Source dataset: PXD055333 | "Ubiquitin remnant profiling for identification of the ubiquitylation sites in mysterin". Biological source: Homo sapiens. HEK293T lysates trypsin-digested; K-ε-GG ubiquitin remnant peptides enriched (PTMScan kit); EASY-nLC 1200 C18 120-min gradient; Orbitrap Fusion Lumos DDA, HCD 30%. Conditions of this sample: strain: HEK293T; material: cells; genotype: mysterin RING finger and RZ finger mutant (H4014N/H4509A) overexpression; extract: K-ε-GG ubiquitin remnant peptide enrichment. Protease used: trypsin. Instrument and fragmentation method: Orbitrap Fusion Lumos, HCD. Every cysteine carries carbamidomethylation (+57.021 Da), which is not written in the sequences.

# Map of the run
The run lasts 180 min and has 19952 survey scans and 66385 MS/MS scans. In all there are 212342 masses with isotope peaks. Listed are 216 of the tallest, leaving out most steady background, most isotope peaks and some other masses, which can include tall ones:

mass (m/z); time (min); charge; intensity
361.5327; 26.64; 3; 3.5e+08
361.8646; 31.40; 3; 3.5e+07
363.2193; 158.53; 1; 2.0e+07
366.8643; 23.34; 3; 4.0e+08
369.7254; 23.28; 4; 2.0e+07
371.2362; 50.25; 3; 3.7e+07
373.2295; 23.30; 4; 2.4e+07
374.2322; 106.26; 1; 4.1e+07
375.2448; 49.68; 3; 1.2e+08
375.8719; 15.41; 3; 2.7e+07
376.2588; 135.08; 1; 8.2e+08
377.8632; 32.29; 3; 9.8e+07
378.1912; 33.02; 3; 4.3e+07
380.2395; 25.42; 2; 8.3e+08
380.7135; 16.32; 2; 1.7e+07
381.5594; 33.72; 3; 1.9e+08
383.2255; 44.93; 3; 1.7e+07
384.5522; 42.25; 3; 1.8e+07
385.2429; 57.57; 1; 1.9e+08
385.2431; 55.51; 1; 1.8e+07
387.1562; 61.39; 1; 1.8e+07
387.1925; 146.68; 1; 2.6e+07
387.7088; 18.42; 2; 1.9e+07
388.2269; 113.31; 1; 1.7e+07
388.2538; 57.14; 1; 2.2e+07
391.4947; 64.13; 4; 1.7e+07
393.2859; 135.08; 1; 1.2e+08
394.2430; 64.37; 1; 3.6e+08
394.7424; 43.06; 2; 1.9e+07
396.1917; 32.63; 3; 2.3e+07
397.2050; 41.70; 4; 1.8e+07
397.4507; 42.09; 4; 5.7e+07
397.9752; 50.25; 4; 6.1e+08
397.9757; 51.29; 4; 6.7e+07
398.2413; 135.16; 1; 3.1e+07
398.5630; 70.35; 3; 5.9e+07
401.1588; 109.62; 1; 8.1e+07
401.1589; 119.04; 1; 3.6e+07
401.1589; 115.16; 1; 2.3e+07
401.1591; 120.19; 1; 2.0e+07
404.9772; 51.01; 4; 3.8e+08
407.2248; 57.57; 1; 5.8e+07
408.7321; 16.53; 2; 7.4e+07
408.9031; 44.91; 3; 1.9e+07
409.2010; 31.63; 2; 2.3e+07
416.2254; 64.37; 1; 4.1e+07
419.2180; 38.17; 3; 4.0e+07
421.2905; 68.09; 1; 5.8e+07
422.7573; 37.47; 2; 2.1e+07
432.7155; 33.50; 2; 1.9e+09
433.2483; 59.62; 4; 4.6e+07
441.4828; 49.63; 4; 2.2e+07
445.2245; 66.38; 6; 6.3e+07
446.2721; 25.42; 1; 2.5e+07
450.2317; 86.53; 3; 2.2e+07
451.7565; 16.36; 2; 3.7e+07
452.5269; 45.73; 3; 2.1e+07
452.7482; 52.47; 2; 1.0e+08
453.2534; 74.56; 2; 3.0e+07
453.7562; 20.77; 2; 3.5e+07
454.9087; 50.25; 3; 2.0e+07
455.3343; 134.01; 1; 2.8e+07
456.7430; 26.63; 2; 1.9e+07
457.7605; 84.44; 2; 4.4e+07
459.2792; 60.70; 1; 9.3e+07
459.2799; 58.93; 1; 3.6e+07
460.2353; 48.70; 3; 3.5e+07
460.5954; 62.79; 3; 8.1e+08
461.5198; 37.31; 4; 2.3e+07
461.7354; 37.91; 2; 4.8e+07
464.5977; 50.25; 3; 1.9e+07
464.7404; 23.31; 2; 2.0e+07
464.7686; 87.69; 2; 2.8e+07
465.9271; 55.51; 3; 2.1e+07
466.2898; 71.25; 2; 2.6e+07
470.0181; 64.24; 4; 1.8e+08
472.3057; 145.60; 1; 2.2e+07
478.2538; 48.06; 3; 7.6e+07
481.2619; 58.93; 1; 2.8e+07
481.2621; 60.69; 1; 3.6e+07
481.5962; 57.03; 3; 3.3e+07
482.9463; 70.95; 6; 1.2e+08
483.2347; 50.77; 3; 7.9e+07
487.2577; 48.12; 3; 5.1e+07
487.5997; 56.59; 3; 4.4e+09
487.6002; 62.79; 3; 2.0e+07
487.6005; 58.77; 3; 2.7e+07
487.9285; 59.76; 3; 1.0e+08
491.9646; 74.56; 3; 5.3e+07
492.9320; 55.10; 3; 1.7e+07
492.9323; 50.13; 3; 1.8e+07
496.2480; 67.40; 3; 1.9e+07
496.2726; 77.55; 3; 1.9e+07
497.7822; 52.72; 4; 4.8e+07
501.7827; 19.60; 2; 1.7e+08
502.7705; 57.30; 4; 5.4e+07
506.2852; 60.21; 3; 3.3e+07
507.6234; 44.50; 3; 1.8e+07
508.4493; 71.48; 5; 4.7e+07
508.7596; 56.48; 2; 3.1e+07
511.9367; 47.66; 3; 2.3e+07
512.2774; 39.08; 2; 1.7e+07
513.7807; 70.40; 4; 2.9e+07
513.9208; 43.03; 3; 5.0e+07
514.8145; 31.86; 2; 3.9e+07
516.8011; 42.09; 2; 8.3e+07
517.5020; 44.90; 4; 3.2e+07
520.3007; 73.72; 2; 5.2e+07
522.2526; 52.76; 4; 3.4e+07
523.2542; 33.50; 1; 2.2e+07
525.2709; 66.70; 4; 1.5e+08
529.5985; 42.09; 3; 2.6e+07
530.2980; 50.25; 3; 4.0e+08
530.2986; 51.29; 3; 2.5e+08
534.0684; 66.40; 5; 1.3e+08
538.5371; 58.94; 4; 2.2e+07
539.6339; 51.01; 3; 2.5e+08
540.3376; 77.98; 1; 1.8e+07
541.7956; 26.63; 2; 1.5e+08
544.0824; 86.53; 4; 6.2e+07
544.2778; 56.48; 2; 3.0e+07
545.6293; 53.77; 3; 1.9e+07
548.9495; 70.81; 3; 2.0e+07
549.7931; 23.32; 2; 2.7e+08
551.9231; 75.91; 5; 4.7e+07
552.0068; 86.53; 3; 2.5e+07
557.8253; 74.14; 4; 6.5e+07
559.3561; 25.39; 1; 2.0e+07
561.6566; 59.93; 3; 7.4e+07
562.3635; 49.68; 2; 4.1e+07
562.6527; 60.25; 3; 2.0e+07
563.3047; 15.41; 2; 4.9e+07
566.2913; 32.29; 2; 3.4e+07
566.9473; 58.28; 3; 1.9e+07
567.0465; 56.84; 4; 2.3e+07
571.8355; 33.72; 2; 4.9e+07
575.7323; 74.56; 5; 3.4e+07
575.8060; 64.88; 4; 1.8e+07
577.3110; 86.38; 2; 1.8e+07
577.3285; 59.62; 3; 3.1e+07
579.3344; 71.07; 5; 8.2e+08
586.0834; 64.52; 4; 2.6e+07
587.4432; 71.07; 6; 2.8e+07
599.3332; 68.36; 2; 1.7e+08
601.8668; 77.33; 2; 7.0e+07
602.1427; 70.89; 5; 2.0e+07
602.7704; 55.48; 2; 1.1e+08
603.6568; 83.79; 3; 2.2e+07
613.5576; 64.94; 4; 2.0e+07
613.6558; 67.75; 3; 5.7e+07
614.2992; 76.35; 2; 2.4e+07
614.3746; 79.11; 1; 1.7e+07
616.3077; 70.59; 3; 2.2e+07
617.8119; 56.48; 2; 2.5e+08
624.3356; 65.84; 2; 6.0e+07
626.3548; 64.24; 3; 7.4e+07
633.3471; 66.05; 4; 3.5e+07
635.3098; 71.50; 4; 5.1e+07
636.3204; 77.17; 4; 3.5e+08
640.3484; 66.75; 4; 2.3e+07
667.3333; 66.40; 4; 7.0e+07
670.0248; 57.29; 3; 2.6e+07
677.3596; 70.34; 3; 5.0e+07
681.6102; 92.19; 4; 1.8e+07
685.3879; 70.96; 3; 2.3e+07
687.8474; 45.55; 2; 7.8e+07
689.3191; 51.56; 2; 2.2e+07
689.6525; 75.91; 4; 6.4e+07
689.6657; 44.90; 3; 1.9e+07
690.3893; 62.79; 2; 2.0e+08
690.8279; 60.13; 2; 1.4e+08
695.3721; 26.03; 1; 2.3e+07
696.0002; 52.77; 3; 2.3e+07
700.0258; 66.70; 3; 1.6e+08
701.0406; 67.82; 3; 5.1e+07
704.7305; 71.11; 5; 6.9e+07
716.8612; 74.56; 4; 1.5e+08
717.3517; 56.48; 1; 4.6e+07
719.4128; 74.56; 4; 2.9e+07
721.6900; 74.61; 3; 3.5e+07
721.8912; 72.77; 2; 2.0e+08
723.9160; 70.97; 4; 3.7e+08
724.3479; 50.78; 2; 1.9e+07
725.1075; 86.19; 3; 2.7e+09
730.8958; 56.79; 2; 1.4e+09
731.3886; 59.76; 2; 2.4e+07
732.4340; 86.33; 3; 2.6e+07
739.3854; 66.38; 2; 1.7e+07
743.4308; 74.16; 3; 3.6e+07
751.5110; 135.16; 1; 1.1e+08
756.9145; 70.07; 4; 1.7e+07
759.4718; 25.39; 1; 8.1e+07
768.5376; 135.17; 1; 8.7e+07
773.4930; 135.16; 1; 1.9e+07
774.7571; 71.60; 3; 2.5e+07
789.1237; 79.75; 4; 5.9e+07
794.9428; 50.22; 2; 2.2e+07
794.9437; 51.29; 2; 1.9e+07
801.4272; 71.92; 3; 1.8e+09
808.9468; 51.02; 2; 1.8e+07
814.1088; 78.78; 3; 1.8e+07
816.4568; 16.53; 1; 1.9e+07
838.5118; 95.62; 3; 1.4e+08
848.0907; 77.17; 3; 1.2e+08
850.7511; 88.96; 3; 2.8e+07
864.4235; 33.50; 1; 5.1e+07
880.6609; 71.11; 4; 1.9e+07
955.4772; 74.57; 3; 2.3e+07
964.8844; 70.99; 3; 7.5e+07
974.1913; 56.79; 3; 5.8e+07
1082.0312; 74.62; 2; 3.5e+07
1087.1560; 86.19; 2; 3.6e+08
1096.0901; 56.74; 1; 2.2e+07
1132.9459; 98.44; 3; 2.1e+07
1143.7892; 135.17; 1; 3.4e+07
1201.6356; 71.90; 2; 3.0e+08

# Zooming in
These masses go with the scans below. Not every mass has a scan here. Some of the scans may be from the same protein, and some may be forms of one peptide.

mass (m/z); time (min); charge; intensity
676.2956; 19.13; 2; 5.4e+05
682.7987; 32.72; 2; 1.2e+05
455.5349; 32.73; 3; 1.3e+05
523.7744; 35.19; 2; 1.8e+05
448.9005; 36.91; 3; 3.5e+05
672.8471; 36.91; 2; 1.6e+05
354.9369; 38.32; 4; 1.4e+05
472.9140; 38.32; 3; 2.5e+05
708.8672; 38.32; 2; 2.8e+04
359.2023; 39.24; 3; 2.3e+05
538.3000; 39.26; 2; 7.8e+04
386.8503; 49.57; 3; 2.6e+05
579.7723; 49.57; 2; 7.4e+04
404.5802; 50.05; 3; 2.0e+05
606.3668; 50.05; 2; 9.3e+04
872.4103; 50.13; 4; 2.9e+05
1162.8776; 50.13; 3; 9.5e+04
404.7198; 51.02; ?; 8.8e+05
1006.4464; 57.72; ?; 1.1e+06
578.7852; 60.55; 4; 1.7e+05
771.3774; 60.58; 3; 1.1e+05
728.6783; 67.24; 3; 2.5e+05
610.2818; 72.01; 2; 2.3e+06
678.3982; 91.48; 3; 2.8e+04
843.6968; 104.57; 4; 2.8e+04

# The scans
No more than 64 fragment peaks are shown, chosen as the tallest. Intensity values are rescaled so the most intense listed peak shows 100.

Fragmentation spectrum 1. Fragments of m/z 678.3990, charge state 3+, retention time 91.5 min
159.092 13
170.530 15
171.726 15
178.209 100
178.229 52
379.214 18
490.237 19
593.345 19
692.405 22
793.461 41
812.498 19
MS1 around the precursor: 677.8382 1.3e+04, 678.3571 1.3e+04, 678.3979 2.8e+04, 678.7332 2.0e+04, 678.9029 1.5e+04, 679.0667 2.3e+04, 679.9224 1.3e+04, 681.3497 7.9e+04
Annotation:
* 379.214 = y3
* 593.345 = y5
* 692.405 = y6
* 793.461 = y7
Candidate peptides:
1. LFSLKPTSGPVLTVTLFGR, 60%
Source protein: Pantetheinase (VNN1, O95497), if the peptide is right

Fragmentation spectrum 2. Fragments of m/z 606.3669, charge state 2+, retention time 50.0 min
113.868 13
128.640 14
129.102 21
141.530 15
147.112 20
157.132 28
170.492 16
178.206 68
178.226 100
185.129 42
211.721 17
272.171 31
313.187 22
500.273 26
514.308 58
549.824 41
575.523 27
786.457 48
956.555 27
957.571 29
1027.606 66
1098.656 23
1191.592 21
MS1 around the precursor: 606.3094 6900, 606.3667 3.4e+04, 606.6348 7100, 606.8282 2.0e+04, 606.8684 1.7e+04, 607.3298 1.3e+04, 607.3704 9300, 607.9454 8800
Annotation:
* 129.102 = y1-H2O
* 147.112 = y1
* 157.132 = a2
* 185.129 = b2
* 313.187 = b4
* 514.308 = y8++
* 549.824 = y9++
* 786.457 = y5
* 956.555 = y7
* 1027.606 = y8
* 1098.656 = y9
Candidate peptides:
1. IAAGIFK[GG]HLK, 99%
Source protein: BRO1 domain-containing protein BROX (BROX, Q5VW32)

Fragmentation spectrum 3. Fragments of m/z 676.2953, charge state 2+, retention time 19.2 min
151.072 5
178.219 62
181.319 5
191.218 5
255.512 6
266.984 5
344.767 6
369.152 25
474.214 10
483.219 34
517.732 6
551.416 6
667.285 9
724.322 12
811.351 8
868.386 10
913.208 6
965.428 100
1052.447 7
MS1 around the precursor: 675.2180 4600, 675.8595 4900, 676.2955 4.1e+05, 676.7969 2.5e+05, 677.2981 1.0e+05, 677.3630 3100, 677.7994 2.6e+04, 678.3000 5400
Annotation:
* 369.152 = b6-H2O
* 474.214 = y11-H2O++
* 483.219 = y11++
* 517.732 = y12-H2O++
* 667.285 = p-H2O++
* 724.322 = y8
* 811.351 = y9
* 868.386 = y10
* 965.428 = y11
* 1052.447 = y12
Candidate peptides:
1. GGAGGSPGSSSGSGSSR, 90%
Source protein: Protein phosphatase 1 regulatory subunit 14C (PPP1R14C, Q8TAE6)

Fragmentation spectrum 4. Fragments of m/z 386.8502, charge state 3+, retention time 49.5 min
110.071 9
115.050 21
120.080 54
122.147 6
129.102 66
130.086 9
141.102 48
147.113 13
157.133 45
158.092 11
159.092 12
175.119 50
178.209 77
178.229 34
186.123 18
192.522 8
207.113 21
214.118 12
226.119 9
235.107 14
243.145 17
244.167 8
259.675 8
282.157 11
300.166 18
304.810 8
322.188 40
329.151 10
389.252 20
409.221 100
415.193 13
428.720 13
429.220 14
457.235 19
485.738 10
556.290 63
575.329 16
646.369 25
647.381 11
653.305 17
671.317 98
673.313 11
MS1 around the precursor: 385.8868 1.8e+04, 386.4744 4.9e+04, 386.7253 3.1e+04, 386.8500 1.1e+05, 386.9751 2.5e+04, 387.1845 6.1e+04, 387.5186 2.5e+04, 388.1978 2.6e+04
Annotation:
* 115.050 = int(GG)
* 120.080 = imm F
* 158.092 = y1-NH3
* 175.119 = y1
* 207.113 = int(FS-CO)
* 235.107 = int(FS)
* 300.166 = int(GK[GG])
* 322.188 = y2
* 409.221 = y3
* 415.193 = int(GK[GG]D)
* 457.235 = y6++
* 485.738 = y7++
* 556.290 = y4
* 653.305 = y5-H2O
* 671.317 = y5
Candidate peptides:
1. MGGK[GG]DFSFR, 99%
Source protein: Atlastin-3 (ATL3, Q6DD88)

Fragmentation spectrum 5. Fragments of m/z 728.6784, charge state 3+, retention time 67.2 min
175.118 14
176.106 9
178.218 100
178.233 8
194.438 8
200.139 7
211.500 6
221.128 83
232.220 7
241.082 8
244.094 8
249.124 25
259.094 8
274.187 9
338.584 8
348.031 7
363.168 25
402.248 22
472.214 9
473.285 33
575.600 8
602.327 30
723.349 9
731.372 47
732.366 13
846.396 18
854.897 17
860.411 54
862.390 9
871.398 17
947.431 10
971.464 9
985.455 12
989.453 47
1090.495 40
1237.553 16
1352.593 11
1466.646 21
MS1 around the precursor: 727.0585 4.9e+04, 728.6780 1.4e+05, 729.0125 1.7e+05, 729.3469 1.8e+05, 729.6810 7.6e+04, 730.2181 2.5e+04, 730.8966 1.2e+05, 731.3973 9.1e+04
Annotation:
* 175.118 = y1
* 221.128 = a2
* 241.082 = int(EE-H2O)
* 249.124 = b2
* 259.094 = int(EE)
* 274.187 = y2
* 363.168 = b3
* 402.248 = y3
* 472.214 = int(K[GG]ND)
* 473.285 = y4
* 602.327 = y5
* 731.372 = y6
* 854.897 = y13++
* 860.411 = y7
* 989.453 = y8
* 1090.495 = y9
* 1237.553 = y10
* 1352.593 = y11
* 1466.646 = y12
Candidate peptides:
1. TFNIK[GG]NDFTEEEEAQVR, 99%
Source protein: S-phase kinase-associated protein 1 (SKP1, P63208)

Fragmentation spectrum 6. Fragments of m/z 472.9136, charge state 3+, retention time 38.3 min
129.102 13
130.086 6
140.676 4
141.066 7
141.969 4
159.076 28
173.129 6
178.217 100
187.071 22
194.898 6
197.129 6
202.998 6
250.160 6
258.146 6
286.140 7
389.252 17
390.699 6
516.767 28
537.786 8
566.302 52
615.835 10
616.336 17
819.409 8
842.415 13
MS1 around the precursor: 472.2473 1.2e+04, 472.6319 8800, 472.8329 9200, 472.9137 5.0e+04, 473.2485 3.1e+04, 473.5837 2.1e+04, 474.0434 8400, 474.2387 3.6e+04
Annotation:
* 129.102 = y1-H2O
* 130.086 = y1-NH3
* 159.076 = a2
* 187.071 = b2
* 258.146 = a3
* 286.140 = b3
* 389.252 = y2
* 516.767 = y8++
* 566.302 = y9++
* 615.835 = y10++
* 819.409 = y6
Candidate peptides:
1. DAVVGRPSMDK[GG]K, 90%
Source protein: Atlastin-3 (ATL3, Q6DD88)

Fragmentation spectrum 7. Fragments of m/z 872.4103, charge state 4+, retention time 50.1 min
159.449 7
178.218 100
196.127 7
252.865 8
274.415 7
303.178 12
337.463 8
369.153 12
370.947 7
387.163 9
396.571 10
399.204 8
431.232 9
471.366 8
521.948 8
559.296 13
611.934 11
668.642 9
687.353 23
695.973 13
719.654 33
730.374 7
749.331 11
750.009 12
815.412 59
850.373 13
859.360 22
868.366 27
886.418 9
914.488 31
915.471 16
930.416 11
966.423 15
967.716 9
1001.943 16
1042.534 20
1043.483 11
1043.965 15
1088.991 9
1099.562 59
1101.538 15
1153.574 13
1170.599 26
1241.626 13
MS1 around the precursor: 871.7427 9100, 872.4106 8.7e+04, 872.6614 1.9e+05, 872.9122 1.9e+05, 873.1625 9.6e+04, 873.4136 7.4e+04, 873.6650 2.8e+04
Annotation:
* 303.178 = y2
* 369.153 = b6-H2O
* 387.163 = b6
* 431.232 = y3
* 559.296 = y4
* 687.353 = y5
* 815.412 = y6
* 859.360 = b12
* 868.366 = b21++
* 914.488 = y7
* 966.423 = b23++
* 1001.943 = b24++
* 1042.534 = y8
* 1099.562 = y9
* 1153.574 = y10-NH3
* 1170.599 = y10
* 1241.626 = y11
Candidate peptides:
1. GGAGGSPGSSSGSGSSREDSAPVATAAAAGQVQQQQQR, 90%
Source protein: Protein phosphatase 1 regulatory subunit 14C (PPP1R14C, Q8TAE6)

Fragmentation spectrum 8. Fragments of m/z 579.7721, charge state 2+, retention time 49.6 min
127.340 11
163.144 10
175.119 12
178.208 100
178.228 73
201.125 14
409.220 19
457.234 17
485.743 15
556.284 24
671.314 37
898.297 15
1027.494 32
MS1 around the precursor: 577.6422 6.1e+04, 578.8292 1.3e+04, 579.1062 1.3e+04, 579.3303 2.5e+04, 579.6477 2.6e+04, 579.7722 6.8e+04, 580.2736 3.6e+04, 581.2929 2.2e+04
Same neutral mass as scan 4, in a different charge state and at about the same time. The peaks in common include that scan's y1, y3, y4, y5, y6++ and y7++.
Annotation:
* 175.119 = y1
* 409.220 = y3
* 457.234 = y6++
* 485.743 = y7++
* 556.284 = y4
* 671.314 = y5
* 1027.494 = y8
Candidate peptides:
1. MGGK[GG]DFSFR, 99%
Source protein: Atlastin-3 (ATL3, Q6DD88)

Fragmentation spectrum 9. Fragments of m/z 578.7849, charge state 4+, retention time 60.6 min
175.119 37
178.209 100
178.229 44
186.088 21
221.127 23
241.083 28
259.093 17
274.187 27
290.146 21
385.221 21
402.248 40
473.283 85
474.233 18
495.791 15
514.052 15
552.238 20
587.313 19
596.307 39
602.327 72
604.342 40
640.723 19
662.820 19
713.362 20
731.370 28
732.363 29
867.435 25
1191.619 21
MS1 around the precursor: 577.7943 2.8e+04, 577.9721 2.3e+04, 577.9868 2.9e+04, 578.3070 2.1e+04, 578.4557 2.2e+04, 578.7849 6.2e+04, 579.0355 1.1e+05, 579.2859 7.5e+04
Compared with scan 5, the neutral mass is about 128.10 Da heavier. Shared peaks include scan 5's y1, y2, y3, y4, y5 and y6.
Annotation:
* 175.119 = y1
* 241.083 = int(EE-H2O)
* 259.093 = int(EE)
* 274.187 = y2
* 385.221 = y3-NH3
* 402.248 = y3
* 473.283 = y4
* 474.233 = b4-NH3
* 587.313 = b5-NH3
* 602.327 = y5
* 604.342 = b5
* 713.362 = y6-H2O
* 731.370 = y6
Candidate peptides:
1. KTFNIK[GG]NDFTEEEEAQVR, 85%
Source protein: S-phase kinase-associated protein 1 (SKP1, P63208)

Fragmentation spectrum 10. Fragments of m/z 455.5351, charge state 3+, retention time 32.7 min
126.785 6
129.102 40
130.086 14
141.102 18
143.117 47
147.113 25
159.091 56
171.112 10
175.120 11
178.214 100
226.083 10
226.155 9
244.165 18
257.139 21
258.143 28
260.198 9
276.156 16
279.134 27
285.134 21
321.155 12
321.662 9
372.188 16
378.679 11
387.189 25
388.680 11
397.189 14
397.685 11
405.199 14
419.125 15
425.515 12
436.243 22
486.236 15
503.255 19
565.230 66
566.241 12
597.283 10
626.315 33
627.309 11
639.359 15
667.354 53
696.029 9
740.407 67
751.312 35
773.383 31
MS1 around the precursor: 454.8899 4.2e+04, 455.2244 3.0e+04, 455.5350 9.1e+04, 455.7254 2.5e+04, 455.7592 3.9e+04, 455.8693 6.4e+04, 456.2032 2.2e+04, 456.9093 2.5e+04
Annotation:
* 129.102 = y1-H2O
* 130.086 = y1-NH3
* 147.113 = y1
* 159.091 = imm W
* 258.143 = y2-H2O
* 276.156 = y2
* 372.188 = b2
* 387.189 = y3-H2O
* 405.199 = y3
* 419.125 = int(CEE)
* 486.236 = b3
* 565.230 = y4
* 751.312 = y5
Candidate peptides:
1. K[GG]ENQWCEEK, 99%
Source protein: S-phase kinase-associated protein 1 (SKP1, P63208)

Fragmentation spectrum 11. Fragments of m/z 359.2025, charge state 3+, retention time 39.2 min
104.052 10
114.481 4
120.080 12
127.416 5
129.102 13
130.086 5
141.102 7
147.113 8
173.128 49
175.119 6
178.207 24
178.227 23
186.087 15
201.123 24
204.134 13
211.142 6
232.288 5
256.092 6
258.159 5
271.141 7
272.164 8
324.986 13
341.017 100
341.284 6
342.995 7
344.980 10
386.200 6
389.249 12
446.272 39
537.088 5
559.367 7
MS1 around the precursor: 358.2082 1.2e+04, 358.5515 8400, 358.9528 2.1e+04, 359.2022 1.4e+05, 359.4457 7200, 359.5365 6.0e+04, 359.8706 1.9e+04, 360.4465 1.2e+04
Annotation:
* 104.052 = imm M
* 129.102 = y1-H2O
* 130.086 = y1-NH3
* 147.113 = y1
* 173.128 = a2
* 201.123 = b2
* 204.134 = y2
* 272.164 = b3
* 386.200 = b4
* 446.272 = y3
Candidate peptides:
1. TVANMIK[GG]GK, 99%
Source protein: S-phase kinase-associated protein 1 (SKP1, P63208)

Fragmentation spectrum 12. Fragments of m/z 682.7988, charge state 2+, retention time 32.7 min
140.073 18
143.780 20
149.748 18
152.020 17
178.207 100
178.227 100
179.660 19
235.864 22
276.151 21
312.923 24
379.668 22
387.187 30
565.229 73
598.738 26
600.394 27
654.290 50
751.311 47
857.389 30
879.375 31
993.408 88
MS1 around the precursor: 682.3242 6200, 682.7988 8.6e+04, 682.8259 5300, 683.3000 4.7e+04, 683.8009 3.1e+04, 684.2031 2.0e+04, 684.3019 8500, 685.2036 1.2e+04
Same neutral mass as scan 10, at another charge and at about the same time. Recurring here: that scan's y2, y4 and y5.
Annotation:
* 276.151 = y2
* 387.187 = y3-H2O
* 565.229 = y4
* 751.311 = y5
* 879.375 = y6
* 993.408 = y7
Candidate peptides:
1. K[GG]ENQWCEEK, 99%
Source protein: S-phase kinase-associated protein 1 (SKP1, P63208)

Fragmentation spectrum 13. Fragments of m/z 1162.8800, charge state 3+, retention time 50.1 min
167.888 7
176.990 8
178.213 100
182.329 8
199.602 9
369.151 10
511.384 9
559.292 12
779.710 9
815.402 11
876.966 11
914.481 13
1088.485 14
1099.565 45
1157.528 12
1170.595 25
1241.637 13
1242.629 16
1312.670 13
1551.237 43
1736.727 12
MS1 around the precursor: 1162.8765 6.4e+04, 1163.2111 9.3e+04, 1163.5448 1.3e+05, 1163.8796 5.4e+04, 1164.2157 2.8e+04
Same neutral mass as scan 7, at another charge and at about the same time. Recurring here: that scan's y4, y6, y7, y9, y10 and y11.
Annotation:
* 369.151 = b6-H2O
* 559.292 = y4
* 815.402 = y6
* 914.481 = y7
* 1099.565 = y9
* 1170.595 = y10
* 1241.637 = y11
* 1242.629 = y24++
* 1312.670 = y12
Candidate peptides:
1. GGAGGSPGSSSGSGSSREDSAPVATAAAAGQVQQQQQR, 60%
Source protein: Protein phosphatase 1 regulatory subunit 14C (PPP1R14C, Q8TAE6), if the peptide is right

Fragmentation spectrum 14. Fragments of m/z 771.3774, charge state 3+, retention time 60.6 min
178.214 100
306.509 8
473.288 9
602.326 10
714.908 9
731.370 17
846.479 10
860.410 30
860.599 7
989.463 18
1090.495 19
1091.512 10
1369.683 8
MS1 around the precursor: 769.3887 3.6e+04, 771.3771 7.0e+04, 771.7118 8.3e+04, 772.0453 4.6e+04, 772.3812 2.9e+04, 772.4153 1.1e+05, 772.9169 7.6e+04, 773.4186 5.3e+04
Same neutral mass as scan 9, in a different charge state and at about the same time. The peaks in common include scan 9's y4, y5 and y6.
Annotation:
* 473.288 = y4
* 602.326 = y5
* 731.370 = y6
* 846.479 = b6
* 860.410 = y7
* 989.463 = y8
* 1090.495 = y9
Candidate peptides:
1. KTFNIK[GG]NDFTEEEEAQVR, 80%
2. K[GG]TFNIKNDFTEEEEAQVR, 10%
Too few site-determining ions to place the modification firmly.
Source protein: S-phase kinase-associated protein 1 (SKP1, P63208)

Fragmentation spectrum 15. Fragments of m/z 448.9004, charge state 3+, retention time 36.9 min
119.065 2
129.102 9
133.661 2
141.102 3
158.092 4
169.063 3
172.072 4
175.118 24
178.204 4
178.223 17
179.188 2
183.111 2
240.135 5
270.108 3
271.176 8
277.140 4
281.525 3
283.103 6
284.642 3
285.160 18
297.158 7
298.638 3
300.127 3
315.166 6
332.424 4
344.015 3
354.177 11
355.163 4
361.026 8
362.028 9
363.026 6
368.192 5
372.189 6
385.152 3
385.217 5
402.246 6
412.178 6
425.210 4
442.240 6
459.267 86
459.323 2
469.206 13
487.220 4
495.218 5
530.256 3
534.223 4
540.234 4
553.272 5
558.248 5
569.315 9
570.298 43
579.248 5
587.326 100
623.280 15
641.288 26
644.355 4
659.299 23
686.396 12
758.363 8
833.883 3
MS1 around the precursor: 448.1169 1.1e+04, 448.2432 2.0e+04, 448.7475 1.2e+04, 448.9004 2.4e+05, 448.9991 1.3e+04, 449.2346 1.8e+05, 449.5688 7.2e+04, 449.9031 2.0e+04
Annotation:
* 158.092 = y1-NH3
* 172.072 = int(GN)
* 175.118 = y1
* 271.176 = y2-NH3
* 300.127 = int(QGN)
* 354.177 = b2-H2O
* 355.163 = b2-NH3
* 372.189 = b2
* 385.217 = y3-NH3
* 402.246 = y3
* 442.240 = y4-NH3
* 459.267 = y4
* 469.206 = b3-H2O
* 487.220 = b3
* 530.256 = int(K[GG]DTA)
* 570.298 = y5-NH3
* 587.326 = y5
* 641.288 = b5-H2O
* 659.299 = b5
* 686.396 = y6
* 758.363 = b6
Candidate peptides:
1. EK[GG]DTAVQGNIR, 99%
Source protein: Peflin (PEF1, Q9UBV8)

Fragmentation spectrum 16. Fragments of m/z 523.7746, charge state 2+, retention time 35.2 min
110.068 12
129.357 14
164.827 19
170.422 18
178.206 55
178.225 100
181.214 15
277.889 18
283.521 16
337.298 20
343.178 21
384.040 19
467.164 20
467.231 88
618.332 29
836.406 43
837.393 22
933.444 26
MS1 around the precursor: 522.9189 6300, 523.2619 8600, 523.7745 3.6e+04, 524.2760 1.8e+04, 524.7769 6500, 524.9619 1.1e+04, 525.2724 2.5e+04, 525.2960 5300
Annotation:
* 467.231 = y7++
* 618.332 = y4
* 836.406 = y6
* 933.444 = y7
Candidate peptides:
1. IPSMSK[GG]NR, 90%
Source protein: CD63 antigen (CD63, P08962)

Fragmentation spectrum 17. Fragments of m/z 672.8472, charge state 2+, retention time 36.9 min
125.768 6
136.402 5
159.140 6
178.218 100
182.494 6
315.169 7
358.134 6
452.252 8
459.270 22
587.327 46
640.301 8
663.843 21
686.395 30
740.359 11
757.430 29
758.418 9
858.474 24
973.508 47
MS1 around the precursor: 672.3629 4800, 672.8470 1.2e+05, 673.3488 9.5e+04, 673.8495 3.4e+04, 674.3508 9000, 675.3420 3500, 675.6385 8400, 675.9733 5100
Same neutral mass as scan 15, in a different charge state and at about the same time. Recurring here: scan 15's y4, y5 and y6.
Annotation:
* 459.270 = y4
* 587.327 = y5
* 663.843 = p-H2O++
* 686.395 = y6
* 740.359 = b6-H2O
* 757.430 = y7
* 858.474 = y8
* 973.508 = y9
Candidate peptides:
1. EK[GG]DTAVQGNIR, 99%
Source protein: Peflin (PEF1, Q9UBV8)

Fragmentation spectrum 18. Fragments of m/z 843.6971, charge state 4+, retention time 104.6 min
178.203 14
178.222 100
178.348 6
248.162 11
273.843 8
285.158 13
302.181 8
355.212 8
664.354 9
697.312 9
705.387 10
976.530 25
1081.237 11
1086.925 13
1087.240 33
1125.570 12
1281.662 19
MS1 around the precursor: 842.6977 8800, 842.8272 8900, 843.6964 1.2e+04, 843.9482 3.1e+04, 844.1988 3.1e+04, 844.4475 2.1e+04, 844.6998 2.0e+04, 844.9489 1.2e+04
Annotation:
* 248.162 = y2
* 285.158 = b3
* 664.354 = y6
* 705.387 = y13++
* 976.530 = y25+++
* 1125.570 = y10
* 1281.662 = y12
Candidate peptides:
1. IGNCPFSQRLFMVLWLKGVTFNVTTVDTK, 90%
Source protein: Chloride intracellular channel protein 1 (CLIC1, O00299)

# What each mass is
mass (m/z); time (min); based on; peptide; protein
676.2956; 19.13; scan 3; GGAGGSPGSSSGSGSSR; PPP1R14C
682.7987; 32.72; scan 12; K[GG]ENQWCEEK; SKP1
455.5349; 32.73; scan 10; K[GG]ENQWCEEK; SKP1
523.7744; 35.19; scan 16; IPSMSK[GG]NR; CD63
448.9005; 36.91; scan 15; EK[GG]DTAVQGNIR; PEF1
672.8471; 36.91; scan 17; EK[GG]DTAVQGNIR; PEF1
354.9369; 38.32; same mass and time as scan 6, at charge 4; DAVVGRPSMDK[GG]K; ATL3
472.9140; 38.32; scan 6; DAVVGRPSMDK[GG]K; ATL3
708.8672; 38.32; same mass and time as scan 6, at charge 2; DAVVGRPSMDK[GG]K; ATL3
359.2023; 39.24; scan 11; TVANMIK[GG]GK; SKP1
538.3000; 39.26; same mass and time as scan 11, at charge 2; TVANMIK[GG]GK; SKP1
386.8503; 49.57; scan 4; MGGK[GG]DFSFR; ATL3
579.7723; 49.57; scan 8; MGGK[GG]DFSFR; ATL3
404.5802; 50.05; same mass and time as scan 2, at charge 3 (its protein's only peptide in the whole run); IAAGIFK[GG]HLK; BROX (rests on one peptide)
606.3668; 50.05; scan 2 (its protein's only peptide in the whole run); IAAGIFK[GG]HLK; BROX (rests on one peptide)
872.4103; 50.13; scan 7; GGAGGSPGSSSGSGSSREDSAPVATAAAAGQVQQQQQR; PPP1R14C
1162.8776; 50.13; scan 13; GGAGGSPGSSSGSGSSREDSAPVATAAAAGQVQQQQQR (uncertain); PPP1R14C, if the peptide is right
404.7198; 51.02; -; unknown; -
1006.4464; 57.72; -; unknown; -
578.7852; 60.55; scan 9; KTFNIK[GG]NDFTEEEEAQVR; SKP1
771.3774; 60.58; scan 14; KTFNIK[GG]NDFTEEEEAQVR (site uncertain); SKP1
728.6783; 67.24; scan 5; TFNIK[GG]NDFTEEEEAQVR; SKP1
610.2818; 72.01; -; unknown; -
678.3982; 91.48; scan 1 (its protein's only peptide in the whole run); LFSLKPTSGPVLTVTLFGR (uncertain); VNN1, if the peptide is right (rests on one peptide)
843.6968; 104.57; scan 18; IGNCPFSQRLFMVLWLKGVTFNVTTVDTK; CLIC1

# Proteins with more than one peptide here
- Scans 3 and 7: 2 peptides of Protein phosphatase 1 regulatory subunit 14C (PPP1R14C, Q8TAE6). These scans cover residues 28-65 of its 165 residues. Scan 13 may belong here too.
- Scans 4, 6 and 8: 2 peptides of Atlastin-3 (ATL3, Q6DD88). These scans cover residues 404-412 and 528-539 of its 541 residues.
- Scans 5, 9, 10, 11, 12 and 14: 4 peptides of S-phase kinase-associated protein 1 (SKP1, P63208). These scans cover residues 122-130 and 137-163 of its 163 residues.